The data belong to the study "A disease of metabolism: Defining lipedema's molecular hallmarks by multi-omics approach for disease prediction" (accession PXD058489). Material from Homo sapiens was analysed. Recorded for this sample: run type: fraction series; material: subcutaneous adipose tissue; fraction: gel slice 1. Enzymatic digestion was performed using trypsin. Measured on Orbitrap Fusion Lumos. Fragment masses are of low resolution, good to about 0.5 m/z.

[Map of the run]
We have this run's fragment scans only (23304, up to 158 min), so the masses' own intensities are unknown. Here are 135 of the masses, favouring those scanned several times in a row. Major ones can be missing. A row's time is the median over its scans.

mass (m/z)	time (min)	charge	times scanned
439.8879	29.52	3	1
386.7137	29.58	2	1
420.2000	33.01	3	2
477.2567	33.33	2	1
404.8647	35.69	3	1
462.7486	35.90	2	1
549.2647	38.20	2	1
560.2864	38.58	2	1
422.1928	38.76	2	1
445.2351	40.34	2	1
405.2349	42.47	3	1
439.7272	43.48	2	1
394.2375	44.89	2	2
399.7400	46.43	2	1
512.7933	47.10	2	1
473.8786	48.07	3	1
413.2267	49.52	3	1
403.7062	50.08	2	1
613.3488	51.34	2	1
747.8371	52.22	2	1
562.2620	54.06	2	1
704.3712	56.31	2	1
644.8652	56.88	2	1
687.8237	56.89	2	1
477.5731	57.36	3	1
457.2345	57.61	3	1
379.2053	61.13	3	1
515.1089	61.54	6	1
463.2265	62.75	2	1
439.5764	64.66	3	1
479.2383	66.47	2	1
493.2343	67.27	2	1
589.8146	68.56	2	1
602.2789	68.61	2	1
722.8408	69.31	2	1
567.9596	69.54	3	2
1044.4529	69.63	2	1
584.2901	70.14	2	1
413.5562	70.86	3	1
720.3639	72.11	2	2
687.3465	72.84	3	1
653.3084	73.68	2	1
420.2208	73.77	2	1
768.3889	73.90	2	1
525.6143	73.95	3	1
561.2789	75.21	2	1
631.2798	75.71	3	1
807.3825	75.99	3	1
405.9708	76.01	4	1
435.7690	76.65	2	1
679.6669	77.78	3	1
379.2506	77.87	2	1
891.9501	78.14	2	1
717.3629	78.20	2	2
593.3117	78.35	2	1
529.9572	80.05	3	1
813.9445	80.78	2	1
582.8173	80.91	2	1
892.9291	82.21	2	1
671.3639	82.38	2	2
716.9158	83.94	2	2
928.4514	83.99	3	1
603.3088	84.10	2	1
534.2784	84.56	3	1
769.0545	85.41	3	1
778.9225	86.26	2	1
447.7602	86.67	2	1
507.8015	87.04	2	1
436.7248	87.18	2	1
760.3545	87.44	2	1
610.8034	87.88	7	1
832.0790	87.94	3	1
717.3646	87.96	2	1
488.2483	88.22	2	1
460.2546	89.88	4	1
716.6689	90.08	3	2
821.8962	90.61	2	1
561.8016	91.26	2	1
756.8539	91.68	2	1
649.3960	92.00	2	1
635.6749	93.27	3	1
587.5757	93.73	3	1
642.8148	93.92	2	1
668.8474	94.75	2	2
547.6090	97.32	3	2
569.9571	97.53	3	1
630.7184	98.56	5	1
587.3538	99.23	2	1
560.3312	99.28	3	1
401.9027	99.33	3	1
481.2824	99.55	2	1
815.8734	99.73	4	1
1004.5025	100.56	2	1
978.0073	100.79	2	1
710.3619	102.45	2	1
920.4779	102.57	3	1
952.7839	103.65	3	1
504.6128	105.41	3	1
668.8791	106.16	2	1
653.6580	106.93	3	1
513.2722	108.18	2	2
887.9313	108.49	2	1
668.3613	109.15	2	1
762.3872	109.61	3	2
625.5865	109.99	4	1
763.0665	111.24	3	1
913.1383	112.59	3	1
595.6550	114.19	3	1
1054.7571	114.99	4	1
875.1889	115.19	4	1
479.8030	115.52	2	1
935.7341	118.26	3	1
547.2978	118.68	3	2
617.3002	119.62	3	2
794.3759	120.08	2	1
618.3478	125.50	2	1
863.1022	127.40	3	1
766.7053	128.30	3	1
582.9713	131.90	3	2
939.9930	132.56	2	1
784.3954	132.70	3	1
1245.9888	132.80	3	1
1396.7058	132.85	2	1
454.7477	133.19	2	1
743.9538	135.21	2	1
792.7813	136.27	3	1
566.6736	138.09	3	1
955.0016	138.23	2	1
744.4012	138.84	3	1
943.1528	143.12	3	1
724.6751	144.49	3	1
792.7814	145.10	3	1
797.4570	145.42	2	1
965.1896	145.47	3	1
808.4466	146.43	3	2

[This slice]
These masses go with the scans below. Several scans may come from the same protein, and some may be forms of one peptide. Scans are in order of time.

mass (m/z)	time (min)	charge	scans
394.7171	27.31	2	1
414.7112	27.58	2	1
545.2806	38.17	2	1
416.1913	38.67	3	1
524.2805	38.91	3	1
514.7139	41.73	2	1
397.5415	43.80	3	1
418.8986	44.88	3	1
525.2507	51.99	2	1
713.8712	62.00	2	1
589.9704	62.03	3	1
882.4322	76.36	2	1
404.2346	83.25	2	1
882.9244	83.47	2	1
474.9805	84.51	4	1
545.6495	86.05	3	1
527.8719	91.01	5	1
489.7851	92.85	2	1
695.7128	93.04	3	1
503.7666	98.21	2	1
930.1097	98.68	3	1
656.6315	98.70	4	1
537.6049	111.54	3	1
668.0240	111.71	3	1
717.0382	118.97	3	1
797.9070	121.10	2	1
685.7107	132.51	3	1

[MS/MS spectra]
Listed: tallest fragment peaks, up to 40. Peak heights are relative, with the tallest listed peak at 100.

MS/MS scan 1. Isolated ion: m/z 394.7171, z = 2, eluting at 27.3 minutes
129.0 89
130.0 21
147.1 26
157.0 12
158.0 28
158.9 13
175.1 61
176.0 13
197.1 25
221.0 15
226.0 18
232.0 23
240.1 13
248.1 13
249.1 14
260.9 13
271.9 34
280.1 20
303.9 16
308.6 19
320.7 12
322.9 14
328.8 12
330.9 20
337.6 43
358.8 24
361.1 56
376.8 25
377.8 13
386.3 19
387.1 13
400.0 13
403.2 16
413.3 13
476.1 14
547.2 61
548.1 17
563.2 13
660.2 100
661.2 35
Fragment ions: y1 (175.1), y2 (232.0), y3 (361.1), y4 (476.1), y5 (547.2), y6 (660.2), y5 isotope (548.1), y6 isotope (661.2)
Likeliest peptide: KIADEGR (almost certain, 99%)
From: Receptor-type tyrosine-protein phosphatase C (PTPRC, P08575)

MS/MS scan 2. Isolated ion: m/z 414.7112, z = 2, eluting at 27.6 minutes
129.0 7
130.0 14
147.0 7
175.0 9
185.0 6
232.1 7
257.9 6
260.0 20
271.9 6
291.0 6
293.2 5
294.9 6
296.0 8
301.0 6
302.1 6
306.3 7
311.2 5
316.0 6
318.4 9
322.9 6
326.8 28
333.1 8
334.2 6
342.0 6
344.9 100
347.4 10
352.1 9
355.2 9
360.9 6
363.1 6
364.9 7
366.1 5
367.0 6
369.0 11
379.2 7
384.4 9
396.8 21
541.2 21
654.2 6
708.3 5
Fragment ions: y1 (175.0), y3 (344.9), b6 (654.2), b2-18 (257.9)
Likeliest peptide: QM[Oxidation]AHAVR (more likely than not, 65%) / QFPGSHR (less likely, 5%)
From: F-BAR and double SH3 domains protein 2 (FCHSD2, O94868) (or a close relative), if the peptide is right

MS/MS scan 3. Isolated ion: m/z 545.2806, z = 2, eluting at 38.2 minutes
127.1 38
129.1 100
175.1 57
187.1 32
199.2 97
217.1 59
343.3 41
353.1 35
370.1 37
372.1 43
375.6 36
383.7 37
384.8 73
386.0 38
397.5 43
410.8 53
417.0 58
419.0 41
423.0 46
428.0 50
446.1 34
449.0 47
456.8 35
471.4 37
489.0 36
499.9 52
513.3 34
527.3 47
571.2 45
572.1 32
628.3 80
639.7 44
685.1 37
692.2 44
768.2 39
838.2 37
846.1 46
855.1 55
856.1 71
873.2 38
Fragment ions: y2 (217.1), b3 (372.1), b5 (571.2), b6 (685.1), b8 (873.2)
Likeliest peptide: KENQANTSVV (almost certain, 98%)
From: Ferroportin (SLC40A1, Q9NP59)

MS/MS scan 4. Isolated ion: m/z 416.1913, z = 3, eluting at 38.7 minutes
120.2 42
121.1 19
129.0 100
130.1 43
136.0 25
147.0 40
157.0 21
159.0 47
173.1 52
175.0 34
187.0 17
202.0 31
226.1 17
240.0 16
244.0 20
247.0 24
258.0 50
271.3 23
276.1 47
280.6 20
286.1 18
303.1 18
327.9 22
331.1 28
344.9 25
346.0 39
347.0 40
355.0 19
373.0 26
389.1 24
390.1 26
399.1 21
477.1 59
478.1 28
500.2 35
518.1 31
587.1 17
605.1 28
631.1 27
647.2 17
Fragment ions: y1 (147.0), y2 (276.1), y3 (390.1), y4 (477.1), y1-18 (129.0), b4-18 (518.1), b5-18 (605.1), b5-18(2+) (303.1), Imm-F (120.2), Imm-Y (136.0)
Likeliest peptide: EYKDSFSNEK (almost certain, 99%)
From: Attractin (ATRN, O75882)

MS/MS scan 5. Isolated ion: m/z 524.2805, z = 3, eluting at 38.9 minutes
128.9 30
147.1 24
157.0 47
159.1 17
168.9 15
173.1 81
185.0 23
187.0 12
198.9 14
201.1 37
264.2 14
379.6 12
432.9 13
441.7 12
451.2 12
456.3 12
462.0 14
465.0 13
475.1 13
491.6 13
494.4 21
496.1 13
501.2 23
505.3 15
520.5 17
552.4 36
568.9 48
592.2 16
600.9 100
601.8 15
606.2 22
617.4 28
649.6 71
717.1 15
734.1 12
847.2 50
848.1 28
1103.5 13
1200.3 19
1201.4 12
Fragment ions: y1 (147.1), y9 (1103.5), y9(2+) (552.4), y10(2+) (600.9), y11(2+) (649.6), y13(3+) (491.6), b2 (187.0), a2 (159.1)
Likeliest peptide: VSSPPPTIM[Oxidation]QQNKK (highly likely, 90%)
From: Tensin-1 (TNS1, Q9HBL0)

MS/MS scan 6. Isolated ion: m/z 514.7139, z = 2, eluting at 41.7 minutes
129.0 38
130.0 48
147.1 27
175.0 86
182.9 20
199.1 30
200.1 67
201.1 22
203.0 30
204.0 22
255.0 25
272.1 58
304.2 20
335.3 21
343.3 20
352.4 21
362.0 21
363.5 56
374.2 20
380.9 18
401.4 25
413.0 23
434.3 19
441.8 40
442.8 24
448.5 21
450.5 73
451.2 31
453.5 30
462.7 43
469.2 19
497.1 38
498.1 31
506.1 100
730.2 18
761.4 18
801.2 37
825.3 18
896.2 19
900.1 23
Fragment ions: y1 (147.1), y3 (363.5), y4 (450.5), prec-18(2+) (506.1)
Likeliest peptide: QESSM[Oxidation]SESK (highly likely, 85%)
From: NK-tumor recognition protein (NKTR, P30414)

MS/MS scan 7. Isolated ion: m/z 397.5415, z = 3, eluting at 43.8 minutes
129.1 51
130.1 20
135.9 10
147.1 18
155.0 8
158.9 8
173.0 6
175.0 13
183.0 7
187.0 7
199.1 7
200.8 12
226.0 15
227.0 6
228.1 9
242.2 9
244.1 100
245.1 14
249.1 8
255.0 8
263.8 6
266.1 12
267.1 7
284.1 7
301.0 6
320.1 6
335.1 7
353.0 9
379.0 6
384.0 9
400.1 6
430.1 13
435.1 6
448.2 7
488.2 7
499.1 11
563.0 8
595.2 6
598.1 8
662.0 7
Fragment ions: y1 (147.1), y2 (244.1), y4 (430.1), b2 (228.1), b4 (400.1), b4(2+) (200.8), b6 (662.0), y1-18 (129.1), y2-18 (226.0)
Likeliest peptide: VKGDM[Oxidation]DVSVPK (highly likely, 90%)
From: Neuroblast differentiation-associated protein AHNAK (AHNAK, Q09666)

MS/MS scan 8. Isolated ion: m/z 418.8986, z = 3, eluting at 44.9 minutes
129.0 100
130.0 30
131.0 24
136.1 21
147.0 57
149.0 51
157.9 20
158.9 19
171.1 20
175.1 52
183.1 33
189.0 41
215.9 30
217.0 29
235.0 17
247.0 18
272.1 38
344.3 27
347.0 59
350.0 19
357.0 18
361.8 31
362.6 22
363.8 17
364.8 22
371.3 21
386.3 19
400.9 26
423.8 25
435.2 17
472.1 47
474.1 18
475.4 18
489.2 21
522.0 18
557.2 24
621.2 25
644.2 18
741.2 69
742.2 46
Fragment ions: y1 (175.1), y2 (272.1), y4 (472.1), y6 (644.2), y7 (741.2), y7(2+) (371.3), y8(2+) (435.2), b4 (386.3)
Likeliest peptide: ASQVKPGDSLPR (almost certain, 99%)
From: Alpha-2A adrenergic receptor (ADRA2A, P08913)

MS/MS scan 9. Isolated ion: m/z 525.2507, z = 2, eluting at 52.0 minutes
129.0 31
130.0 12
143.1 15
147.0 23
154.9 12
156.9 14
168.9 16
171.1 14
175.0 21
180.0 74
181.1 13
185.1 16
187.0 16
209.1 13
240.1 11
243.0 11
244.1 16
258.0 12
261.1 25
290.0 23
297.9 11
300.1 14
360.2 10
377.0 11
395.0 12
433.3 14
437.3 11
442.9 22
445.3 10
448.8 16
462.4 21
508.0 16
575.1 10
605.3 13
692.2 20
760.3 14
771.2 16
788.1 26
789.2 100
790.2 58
Fragment ions: y1 (175.0), y2 (290.0), y6 (692.2), y7 (789.2), b2 (261.1), b7 (760.3), y1-18 (156.9), y7-18 (771.2), b2-18 (243.0), y7 isotope (790.2)
Likeliest peptide: IM[Oxidation]PSSLDDR (almost certain, 99%)
From: Dedicator of cytokinesis protein 1 (DOCK1, Q14185)

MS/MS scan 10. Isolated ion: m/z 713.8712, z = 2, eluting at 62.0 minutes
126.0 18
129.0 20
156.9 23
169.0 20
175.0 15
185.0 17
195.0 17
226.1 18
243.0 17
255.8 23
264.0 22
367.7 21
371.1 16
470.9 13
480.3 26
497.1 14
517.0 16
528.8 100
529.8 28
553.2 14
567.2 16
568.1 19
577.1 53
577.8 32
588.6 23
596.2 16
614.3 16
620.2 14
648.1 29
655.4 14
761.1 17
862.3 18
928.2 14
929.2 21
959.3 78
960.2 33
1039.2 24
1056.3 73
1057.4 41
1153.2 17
Relative to scan 5, this peptide measures about 144.09 Da lighter. Moved by the same mass, divided by the ion's charge: scan 5's y9 to 959.3 (y8 here), y9(2+) to 480.3 (y8(2+) here), y10(2+) to 528.8 (y9(2+) here), y11(2+) to 577.1 (y10(2+) here).
Fragment ions: y4 (517.0), y5 (648.1), y6 (761.1), y7 (862.3), y8 (959.3), y8(2+) (480.3), y9 (1056.3), y9(2+) (528.8), y10(2+) (577.1), y2-18 (243.0), y10-18(2+) (568.1), b2-18 (169.0), b3-18 (255.8), b4 or y3-18 (371.1), y8 isotope (960.2), y9 isotope (1057.4)
Likeliest peptide: VSSPPPTIMQQNK (almost certain, 99%)
From: Tensin-1 (TNS1, Q9HBL0)

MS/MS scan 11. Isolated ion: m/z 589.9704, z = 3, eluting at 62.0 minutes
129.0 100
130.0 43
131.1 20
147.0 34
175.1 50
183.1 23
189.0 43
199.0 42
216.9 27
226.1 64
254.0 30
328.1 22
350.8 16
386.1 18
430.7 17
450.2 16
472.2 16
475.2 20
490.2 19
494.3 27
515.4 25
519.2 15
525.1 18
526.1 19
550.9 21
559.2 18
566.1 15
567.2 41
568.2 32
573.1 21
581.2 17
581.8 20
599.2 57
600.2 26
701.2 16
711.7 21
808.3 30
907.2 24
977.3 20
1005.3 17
Fragment ions: y1 (147.0), y4 (450.2), y6(2+) (350.8), y9(2+) (494.3), y10(2+) (550.9), y11(2+) (599.2), b2 (216.9), y1-18 (129.0), b2-18 (199.0), b3-18 (328.1), a2 (189.0), y13(3+) or b9-18(2+) (475.2)
Likeliest peptide: DTEPKPLEGTHLM[Oxidation]GVK (almost certain, 99%)
From: Ferroportin (SLC40A1, Q9NP59)

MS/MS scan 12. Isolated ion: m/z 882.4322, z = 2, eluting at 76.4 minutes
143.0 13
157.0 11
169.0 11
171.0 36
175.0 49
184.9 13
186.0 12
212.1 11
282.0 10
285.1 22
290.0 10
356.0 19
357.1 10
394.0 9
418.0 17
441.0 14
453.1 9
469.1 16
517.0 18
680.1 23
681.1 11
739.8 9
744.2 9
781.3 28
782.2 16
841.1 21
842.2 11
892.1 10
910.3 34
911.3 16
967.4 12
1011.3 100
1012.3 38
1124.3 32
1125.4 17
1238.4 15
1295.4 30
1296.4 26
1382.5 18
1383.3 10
Fragment ions: y1 (175.0), y2 (290.0), y3 (418.0), y4 (517.0), y5 (680.1), y6 (781.3), y7 (910.3), y8 (1011.3), y9 (1124.3), y10 (1238.4), y11 (1295.4), y12 (1382.5), b2 (171.0), b3 (285.1), b5 (469.1), y1-18 (157.0), a2 (143.0), a5 (441.0), y5 isotope (681.1), y6 isotope (782.2), y7 isotope (911.3), y8 isotope (1012.3), y9 isotope (1125.4), y11 isotope (1296.4), y12 isotope (1383.3)
Likeliest peptide: VANPSGNLTETYVQDR (almost certain, 99%)
From: Filamin-A (FLNA, P21333)

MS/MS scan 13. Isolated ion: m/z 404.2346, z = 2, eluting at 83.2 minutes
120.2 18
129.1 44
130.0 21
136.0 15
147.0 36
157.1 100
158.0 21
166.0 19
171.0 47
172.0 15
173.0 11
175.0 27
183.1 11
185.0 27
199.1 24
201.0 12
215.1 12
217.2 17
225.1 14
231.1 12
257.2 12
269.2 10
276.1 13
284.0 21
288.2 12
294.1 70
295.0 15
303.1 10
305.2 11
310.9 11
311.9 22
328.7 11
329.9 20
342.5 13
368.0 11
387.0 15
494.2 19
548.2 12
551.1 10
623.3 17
Fragment ions: y1 (147.0), y2 (294.1), y4 (494.2), y5 (623.3), b2 (185.0), y1-18 (129.1), a2 (157.1)
Likeliest peptide: ALESIFK (highly likely, 90%)
From: Dedicator of cytokinesis protein 1 (DOCK1, Q14185)

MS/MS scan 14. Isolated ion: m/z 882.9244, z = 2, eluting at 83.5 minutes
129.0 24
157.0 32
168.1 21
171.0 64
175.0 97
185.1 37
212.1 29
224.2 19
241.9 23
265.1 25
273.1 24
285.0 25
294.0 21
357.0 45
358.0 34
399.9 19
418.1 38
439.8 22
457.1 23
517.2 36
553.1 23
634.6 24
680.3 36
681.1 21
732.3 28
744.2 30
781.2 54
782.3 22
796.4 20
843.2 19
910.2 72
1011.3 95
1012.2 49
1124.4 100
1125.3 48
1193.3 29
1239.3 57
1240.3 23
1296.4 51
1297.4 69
Compared with scan 12, this peptide measures about 0.98 Da heavier. Shared peaks include that scan's y1, y3, y4, y5, y6, y7, y8 and y9.
Fragment ions: y1 (175.0), y3 (418.1), y4 (517.2), y5 (680.3), y6 (781.2), y7 (910.2), y8 (1011.3), y9 (1124.4), y10 (1239.3), y11 (1296.4), b2 (171.0), b3 (285.0), y1-18 (157.0), y6 isotope (782.3), y8 isotope (1012.2), y9 isotope (1125.3), y10 isotope (1240.3)
Likeliest peptide: VANPSGN[Deamidated]LTETYVQDR (highly likely, 90%)
From: Filamin-A (FLNA, P21333)

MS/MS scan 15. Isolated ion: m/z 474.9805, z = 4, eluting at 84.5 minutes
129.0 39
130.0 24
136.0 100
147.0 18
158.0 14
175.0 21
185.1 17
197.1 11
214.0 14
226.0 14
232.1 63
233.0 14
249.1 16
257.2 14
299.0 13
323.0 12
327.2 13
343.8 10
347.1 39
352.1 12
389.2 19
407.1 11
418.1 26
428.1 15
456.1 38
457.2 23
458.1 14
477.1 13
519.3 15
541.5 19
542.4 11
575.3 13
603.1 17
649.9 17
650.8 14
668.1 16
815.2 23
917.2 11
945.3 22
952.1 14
Fragment ions: y1 (175.0), y2 (232.1), y3 (347.1), y4 (418.1), y6 (668.1), y7 (815.2), y8(2+) (477.1), y10(3+) (389.2), b2 (214.0), b3 (327.2), b4 (456.1), b5 (603.1), b8 (945.3), y1-17 (158.0), b2-17 (197.1), b11-18(2+) (649.9), a4 (428.1), Imm-Y (136.0)
Likeliest peptide: GRIEFENVHFSYADGR (almost certain, 99%)
From: ATP-binding cassette sub-family B member 6 (ABCB6, Q9NP58)

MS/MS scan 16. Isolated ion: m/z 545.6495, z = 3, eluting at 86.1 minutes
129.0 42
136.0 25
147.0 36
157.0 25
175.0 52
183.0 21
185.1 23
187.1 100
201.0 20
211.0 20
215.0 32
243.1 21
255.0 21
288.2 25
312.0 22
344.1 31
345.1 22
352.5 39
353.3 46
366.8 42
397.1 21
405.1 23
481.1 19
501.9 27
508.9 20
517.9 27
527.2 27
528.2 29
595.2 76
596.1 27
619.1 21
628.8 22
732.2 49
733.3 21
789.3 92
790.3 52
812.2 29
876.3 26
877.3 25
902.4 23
Fragment ions: y1 (175.0), y5 (619.1), y7 (789.3), b4 (481.1), b5 (595.2), y1-18 (157.0), y2-17 (255.0), a1 (129.0), b6(2+) or y6(2+) (366.8), b6 or y6 (732.2), y8 or b8 (902.4), b5 isotope (596.1), y7 isotope (790.3)
Likeliest peptide: RLPNNHIGISFIPR picked at isotope +1 (more likely than not, 80%)
From: Filamin-B (FLNB, O75369), if the peptide is right

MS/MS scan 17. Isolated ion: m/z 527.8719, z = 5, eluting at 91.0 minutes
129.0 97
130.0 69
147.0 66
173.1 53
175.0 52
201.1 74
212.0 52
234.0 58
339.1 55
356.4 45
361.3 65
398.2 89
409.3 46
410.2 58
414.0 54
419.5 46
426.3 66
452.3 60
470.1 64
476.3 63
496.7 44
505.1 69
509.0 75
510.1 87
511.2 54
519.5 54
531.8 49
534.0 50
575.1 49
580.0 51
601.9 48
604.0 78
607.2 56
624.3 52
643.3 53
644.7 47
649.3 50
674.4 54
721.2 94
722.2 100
Fragment ions: y1 (147.0), y4 (510.1), y5 (624.3), y6 (721.2), y11(2+) (644.7), b11(2+) (674.4), y1-18 (129.0), y2 or a2 (234.0)
Likeliest peptide: M[Oxidation]NNKPLFLHHVIM[Oxidation]HGIPNFESK (highly likely, 90%)
From: Tensin-1 (TNS1, Q9HBL0)

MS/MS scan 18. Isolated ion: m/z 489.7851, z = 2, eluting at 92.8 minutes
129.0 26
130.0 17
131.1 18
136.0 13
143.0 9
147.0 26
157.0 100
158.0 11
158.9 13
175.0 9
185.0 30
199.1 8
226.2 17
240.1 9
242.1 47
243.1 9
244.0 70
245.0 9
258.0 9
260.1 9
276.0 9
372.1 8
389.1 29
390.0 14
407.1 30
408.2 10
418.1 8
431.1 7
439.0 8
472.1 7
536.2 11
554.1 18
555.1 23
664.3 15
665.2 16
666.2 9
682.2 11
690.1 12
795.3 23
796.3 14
Fragment ions: y1 (147.0), b2 (157.0), b4 (407.1), y8-18(2+) (431.1), b4-18 (389.1), a2 or y1-18 (129.0), b3-18 or y2-18 (226.2), b3 or y2 (244.0), Imm-Y (136.0), b4 isotope (408.2)
Likeliest peptide: VGSYLKSPK (highly likely, 95%)
From: Ubiquitin carboxyl-terminal hydrolase MINDY-3 (MINDY3, Q9H8M7)

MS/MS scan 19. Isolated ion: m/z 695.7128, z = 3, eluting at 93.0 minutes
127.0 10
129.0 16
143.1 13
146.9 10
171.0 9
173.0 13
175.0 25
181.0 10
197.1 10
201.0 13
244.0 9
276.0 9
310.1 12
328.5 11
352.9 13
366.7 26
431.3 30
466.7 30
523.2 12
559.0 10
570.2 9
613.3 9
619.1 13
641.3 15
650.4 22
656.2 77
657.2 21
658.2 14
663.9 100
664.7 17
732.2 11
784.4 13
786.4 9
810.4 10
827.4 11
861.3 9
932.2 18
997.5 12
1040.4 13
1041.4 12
Fragment ions: y1 (175.0), y2 (276.0), y6 (656.2), y6(2+) (328.5), y7 (827.4), y10 (1040.4), y12(2+) (613.3), b6 (619.1), b6(2+) (310.1), b7 (732.2), b7(2+) (366.7), b8 (861.3), b8(2+) (431.3), b9 (932.2), b9(2+) (466.7), b10(2+) (523.2), y6 isotope (657.2)
Likeliest peptide: HSHAGELEALGGVK[Carbamyl]PAVLTR (highly likely, 85%)
From: Band 3 anion transport protein (SLC4A1, P02730)

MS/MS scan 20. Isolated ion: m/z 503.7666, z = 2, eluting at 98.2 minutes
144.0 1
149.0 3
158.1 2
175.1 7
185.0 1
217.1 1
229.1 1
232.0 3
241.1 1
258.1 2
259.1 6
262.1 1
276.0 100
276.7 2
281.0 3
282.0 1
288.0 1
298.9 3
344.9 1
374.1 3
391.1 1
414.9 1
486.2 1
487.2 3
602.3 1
Fragment ions: y4-17 (487.2), b2 or y2 (276.0)
Likeliest peptide: KM[Oxidation]QVDLEK (less likely, 35%)
From: Centromere-associated protein E (CENPE, Q02224), if the peptide is right

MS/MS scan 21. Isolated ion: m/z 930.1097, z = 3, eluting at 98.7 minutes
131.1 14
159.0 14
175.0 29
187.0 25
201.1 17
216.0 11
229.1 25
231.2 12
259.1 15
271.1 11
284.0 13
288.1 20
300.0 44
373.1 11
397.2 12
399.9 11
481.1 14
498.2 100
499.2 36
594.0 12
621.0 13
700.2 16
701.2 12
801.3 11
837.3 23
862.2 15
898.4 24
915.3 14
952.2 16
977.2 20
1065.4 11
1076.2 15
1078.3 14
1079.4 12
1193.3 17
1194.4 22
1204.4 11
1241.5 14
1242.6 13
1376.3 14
Fragment ions: y1 (175.0), y2 (288.1), y3(2+) (201.1), y4 (498.2), y6 (700.2), y7 (801.3), y8 (915.3), b22(2+) (1194.4), y4-17 (481.1), y8-17 (898.4), a3 or y2-17 (271.1), y4 isotope (499.2)
Likeliest peptide: IQGM[Oxidation]EHLEN[Deamidated]GPSVSVDYNTSDPLIR (more likely than not, 70%) / IQ[Deamidated]GM[Oxidation]EHLENGPSVSVDYNTSDPLIR (less likely, 15%)
From: Tensin-1 (TNS1, Q9HBL0)

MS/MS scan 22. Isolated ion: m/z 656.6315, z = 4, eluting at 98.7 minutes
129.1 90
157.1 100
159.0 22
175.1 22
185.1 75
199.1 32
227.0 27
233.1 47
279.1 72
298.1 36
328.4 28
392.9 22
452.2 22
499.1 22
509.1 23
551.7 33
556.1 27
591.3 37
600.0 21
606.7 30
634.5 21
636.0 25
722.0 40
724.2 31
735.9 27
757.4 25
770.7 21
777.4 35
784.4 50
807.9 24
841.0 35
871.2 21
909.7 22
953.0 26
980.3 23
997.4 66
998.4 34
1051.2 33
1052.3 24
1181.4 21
Fragment ions: y1 (175.1), y7 (784.4), y7(2+) (392.9), y10 (997.4), y12 (1181.4), y12(2+) (591.3), y15(2+) (777.4), y17(2+) (841.0), y18(2+) (909.7), y18(3+) (606.7), y19(2+) (953.0), y19(3+) (636.0), b2 (185.1), b3 (298.1), b13(2+) (722.0), b14(2+) (757.4), b17(2+) (871.2), a2 or y1-18 (157.1), y11(2+) or b16-18(3+) (556.1), y10 isotope (998.4)
Likeliest peptide: ALLLK[Carbamyl]HSHAGELEALGGVKPAVLTR (highly likely, 85%)
From: Band 3 anion transport protein (SLC4A1, P02730)

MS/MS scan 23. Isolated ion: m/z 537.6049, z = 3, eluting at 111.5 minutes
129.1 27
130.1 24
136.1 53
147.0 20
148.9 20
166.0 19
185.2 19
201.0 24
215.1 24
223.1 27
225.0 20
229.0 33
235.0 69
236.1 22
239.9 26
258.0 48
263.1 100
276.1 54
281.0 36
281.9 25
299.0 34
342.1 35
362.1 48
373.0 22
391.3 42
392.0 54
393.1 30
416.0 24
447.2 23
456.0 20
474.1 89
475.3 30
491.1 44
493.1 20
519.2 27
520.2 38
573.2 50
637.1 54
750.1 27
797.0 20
Fragment ions: y1 (147.0), y2 (276.1), y3 (391.3), y5 (637.1), y6 (750.1), b2 (263.1), b3 (362.1), b4 (491.1), y1-18 (129.1), y3-18 (373.0), a2 (235.0), Imm-Y (136.1)
Likeliest peptide: VYVELQELVM[Oxidation]DEK (almost certain, 99%)
From: Band 3 anion transport protein (SLC4A1, P02730)

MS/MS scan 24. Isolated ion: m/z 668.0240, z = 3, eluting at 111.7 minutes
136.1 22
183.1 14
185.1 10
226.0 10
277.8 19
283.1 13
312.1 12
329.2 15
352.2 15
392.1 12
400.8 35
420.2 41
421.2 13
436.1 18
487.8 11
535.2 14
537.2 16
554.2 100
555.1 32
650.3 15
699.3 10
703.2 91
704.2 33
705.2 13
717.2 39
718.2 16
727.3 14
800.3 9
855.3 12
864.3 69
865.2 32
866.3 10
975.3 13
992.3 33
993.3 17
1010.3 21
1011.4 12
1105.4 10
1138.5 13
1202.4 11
Fragment ions: y3 (329.2), y5 (554.2), y5(2+) (277.8), y6 (717.2), y7 (864.3), y8 (992.3), y9 (1105.4), y10 (1202.4), y11(2+) (650.3), b2 (185.1), b6 (535.2), b8 (703.2), b8(2+) (352.2), b9 (800.3), b9(2+) (400.8), b11 (1010.3), b12 (1138.5), y3-17 (312.1), y5-17 (537.2), y6-18 (699.3), y8-17 (975.3), y5 isotope (555.1), b8 isotope (704.2), y6 isotope (718.2), y7 isotope (865.2), y8 isotope (993.3), b11 isotope (1011.4)
Likeliest peptide: SPVPPGPAPPLQFYPQGPR (almost certain, 99%)
From: Amine oxidase [copper-containing] 3 (AOC3, Q16853)

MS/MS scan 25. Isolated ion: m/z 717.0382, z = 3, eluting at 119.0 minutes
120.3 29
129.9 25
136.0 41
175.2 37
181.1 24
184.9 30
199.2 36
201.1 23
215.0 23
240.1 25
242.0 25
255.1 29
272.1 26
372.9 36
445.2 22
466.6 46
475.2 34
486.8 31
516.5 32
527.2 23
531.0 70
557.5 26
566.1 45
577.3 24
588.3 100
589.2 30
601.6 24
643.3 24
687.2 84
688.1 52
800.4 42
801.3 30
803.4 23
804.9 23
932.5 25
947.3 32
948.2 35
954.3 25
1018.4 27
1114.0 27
Fragment ions: -
Likeliest peptide: unknown

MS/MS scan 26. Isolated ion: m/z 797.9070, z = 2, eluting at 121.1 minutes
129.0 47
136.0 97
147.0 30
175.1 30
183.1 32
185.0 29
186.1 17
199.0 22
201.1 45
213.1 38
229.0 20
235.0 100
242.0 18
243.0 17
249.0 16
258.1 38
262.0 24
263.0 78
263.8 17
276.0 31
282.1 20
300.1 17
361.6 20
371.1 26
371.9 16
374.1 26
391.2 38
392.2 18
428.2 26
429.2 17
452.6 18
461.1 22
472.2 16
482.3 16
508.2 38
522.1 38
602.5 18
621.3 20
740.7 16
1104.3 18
Against scan 23, this peptide measures about 15.99 Da lighter. The peaks in common include that scan's b2, y1, y2 and y3. Shifted by that mass: that scan's y5 to 621.3.
Fragment ions: y1 (147.0), y2 (276.0), y3 (391.2), y4 (522.1), y5 (621.3), y9 (1104.3), b2 (263.0), y1-18 (129.0), y3-17 (374.1), a2 (235.0), Imm-Y (136.0)
Likeliest peptide: VYVELQELVMDEK (almost certain, 99%)
From: Band 3 anion transport protein (SLC4A1, P02730)

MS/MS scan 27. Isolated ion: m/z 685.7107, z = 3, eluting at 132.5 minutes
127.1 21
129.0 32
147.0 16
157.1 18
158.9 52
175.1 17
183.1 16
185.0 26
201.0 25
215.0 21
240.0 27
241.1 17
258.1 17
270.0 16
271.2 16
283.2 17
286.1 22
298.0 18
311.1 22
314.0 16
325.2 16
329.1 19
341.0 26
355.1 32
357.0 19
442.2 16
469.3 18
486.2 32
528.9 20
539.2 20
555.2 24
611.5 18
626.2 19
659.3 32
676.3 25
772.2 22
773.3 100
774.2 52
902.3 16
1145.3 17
Fragment ions: y1 (175.1), y3(2+) (201.0), y6 (676.3), y7 (773.3), y8 (902.3), y10 (1145.3), y11(2+) (659.3), y13(2+) (772.2), b2 (258.1), b3 (329.1), b4 (442.2), b6 (626.2), y1-18 (157.1), y2-18 (270.0), b2-18 (240.0), b3-18 (311.1), y7 isotope (774.2)
Likeliest peptide: EQAIALLK[Carbamyl]DQEPGAFIIR (highly likely, 85%)
From: Tensin-1 (TNS1, Q9HBL0)

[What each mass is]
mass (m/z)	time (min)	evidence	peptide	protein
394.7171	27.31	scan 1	KIADEGR	PTPRC
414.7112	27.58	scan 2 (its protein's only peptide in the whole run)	QM[Oxidation]AHAVR (uncertain)	FCHSD2 (or a close relative), if the peptide is right (rests on one peptide)
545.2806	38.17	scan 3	KENQANTSVV	SLC40A1
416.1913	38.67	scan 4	EYKDSFSNEK	ATRN
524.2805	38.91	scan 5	VSSPPPTIM[Oxidation]QQNKK	TNS1
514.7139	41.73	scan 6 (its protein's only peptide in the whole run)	QESSM[Oxidation]SESK	NKTR (rests on one peptide)
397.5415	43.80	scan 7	VKGDM[Oxidation]DVSVPK	AHNAK
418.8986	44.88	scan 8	ASQVKPGDSLPR	ADRA2A
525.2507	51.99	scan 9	IM[Oxidation]PSSLDDR	DOCK1
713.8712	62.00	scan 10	VSSPPPTIMQQNK	TNS1
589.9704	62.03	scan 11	DTEPKPLEGTHLM[Oxidation]GVK	SLC40A1
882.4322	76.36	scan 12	VANPSGNLTETYVQDR	FLNA
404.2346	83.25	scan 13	ALESIFK	DOCK1
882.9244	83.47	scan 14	VANPSGN[Deamidated]LTETYVQDR	FLNA
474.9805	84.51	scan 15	GRIEFENVHFSYADGR	ABCB6
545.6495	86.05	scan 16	RLPNNHIGISFIPR picked at isotope +1 (uncertain)	FLNB, if the peptide is right
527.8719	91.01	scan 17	M[Oxidation]NNKPLFLHHVIM[Oxidation]HGIPNFESK	TNS1
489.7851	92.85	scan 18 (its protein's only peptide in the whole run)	VGSYLKSPK	MINDY3 (rests on one peptide)
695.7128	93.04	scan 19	HSHAGELEALGGVK[Carbamyl]PAVLTR	SLC4A1
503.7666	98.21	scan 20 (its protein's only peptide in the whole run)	KM[Oxidation]QVDLEK (only a guess)	CENPE, if the peptide is right (rests on one peptide)
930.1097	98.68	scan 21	IQGM[Oxidation]EHLEN[Deamidated]GPSVSVDYNTSDPLIR (site uncertain)	TNS1
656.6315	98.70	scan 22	ALLLK[Carbamyl]HSHAGELEALGGVKPAVLTR	SLC4A1
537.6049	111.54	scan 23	VYVELQELVM[Oxidation]DEK	SLC4A1
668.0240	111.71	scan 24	SPVPPGPAPPLQFYPQGPR	AOC3
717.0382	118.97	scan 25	unknown	-
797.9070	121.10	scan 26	VYVELQELVMDEK	SLC4A1
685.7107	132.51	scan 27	EQAIALLK[Carbamyl]DQEPGAFIIR	TNS1

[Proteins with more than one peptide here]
- Scans 3 and 11: 2 peptides of Ferroportin (SLC40A1, Q9NP59). These scans cover residues 254-269 and 562-571 of its 571 residues.
- Scans 5, 10, 17, 21 and 27: 5 peptides of Tensin-1 (TNS1, Q9HBL0). These scans cover residues 304-325, 436-460, 1575-1592 and 1607-1620 of its 1839 residues.
- Scans 9 and 13: 2 peptides of Dedicator of cytokinesis protein 1 (DOCK1, Q14185). These scans cover residues 741-747 and 1616-1624 of its 1865 residues.
- Scans 19, 22, 23 and 26: 3 peptides of Band 3 anion transport protein (SLC4A1, P02730). These scans cover residues 57-69 and 156-180 of its 911 residues.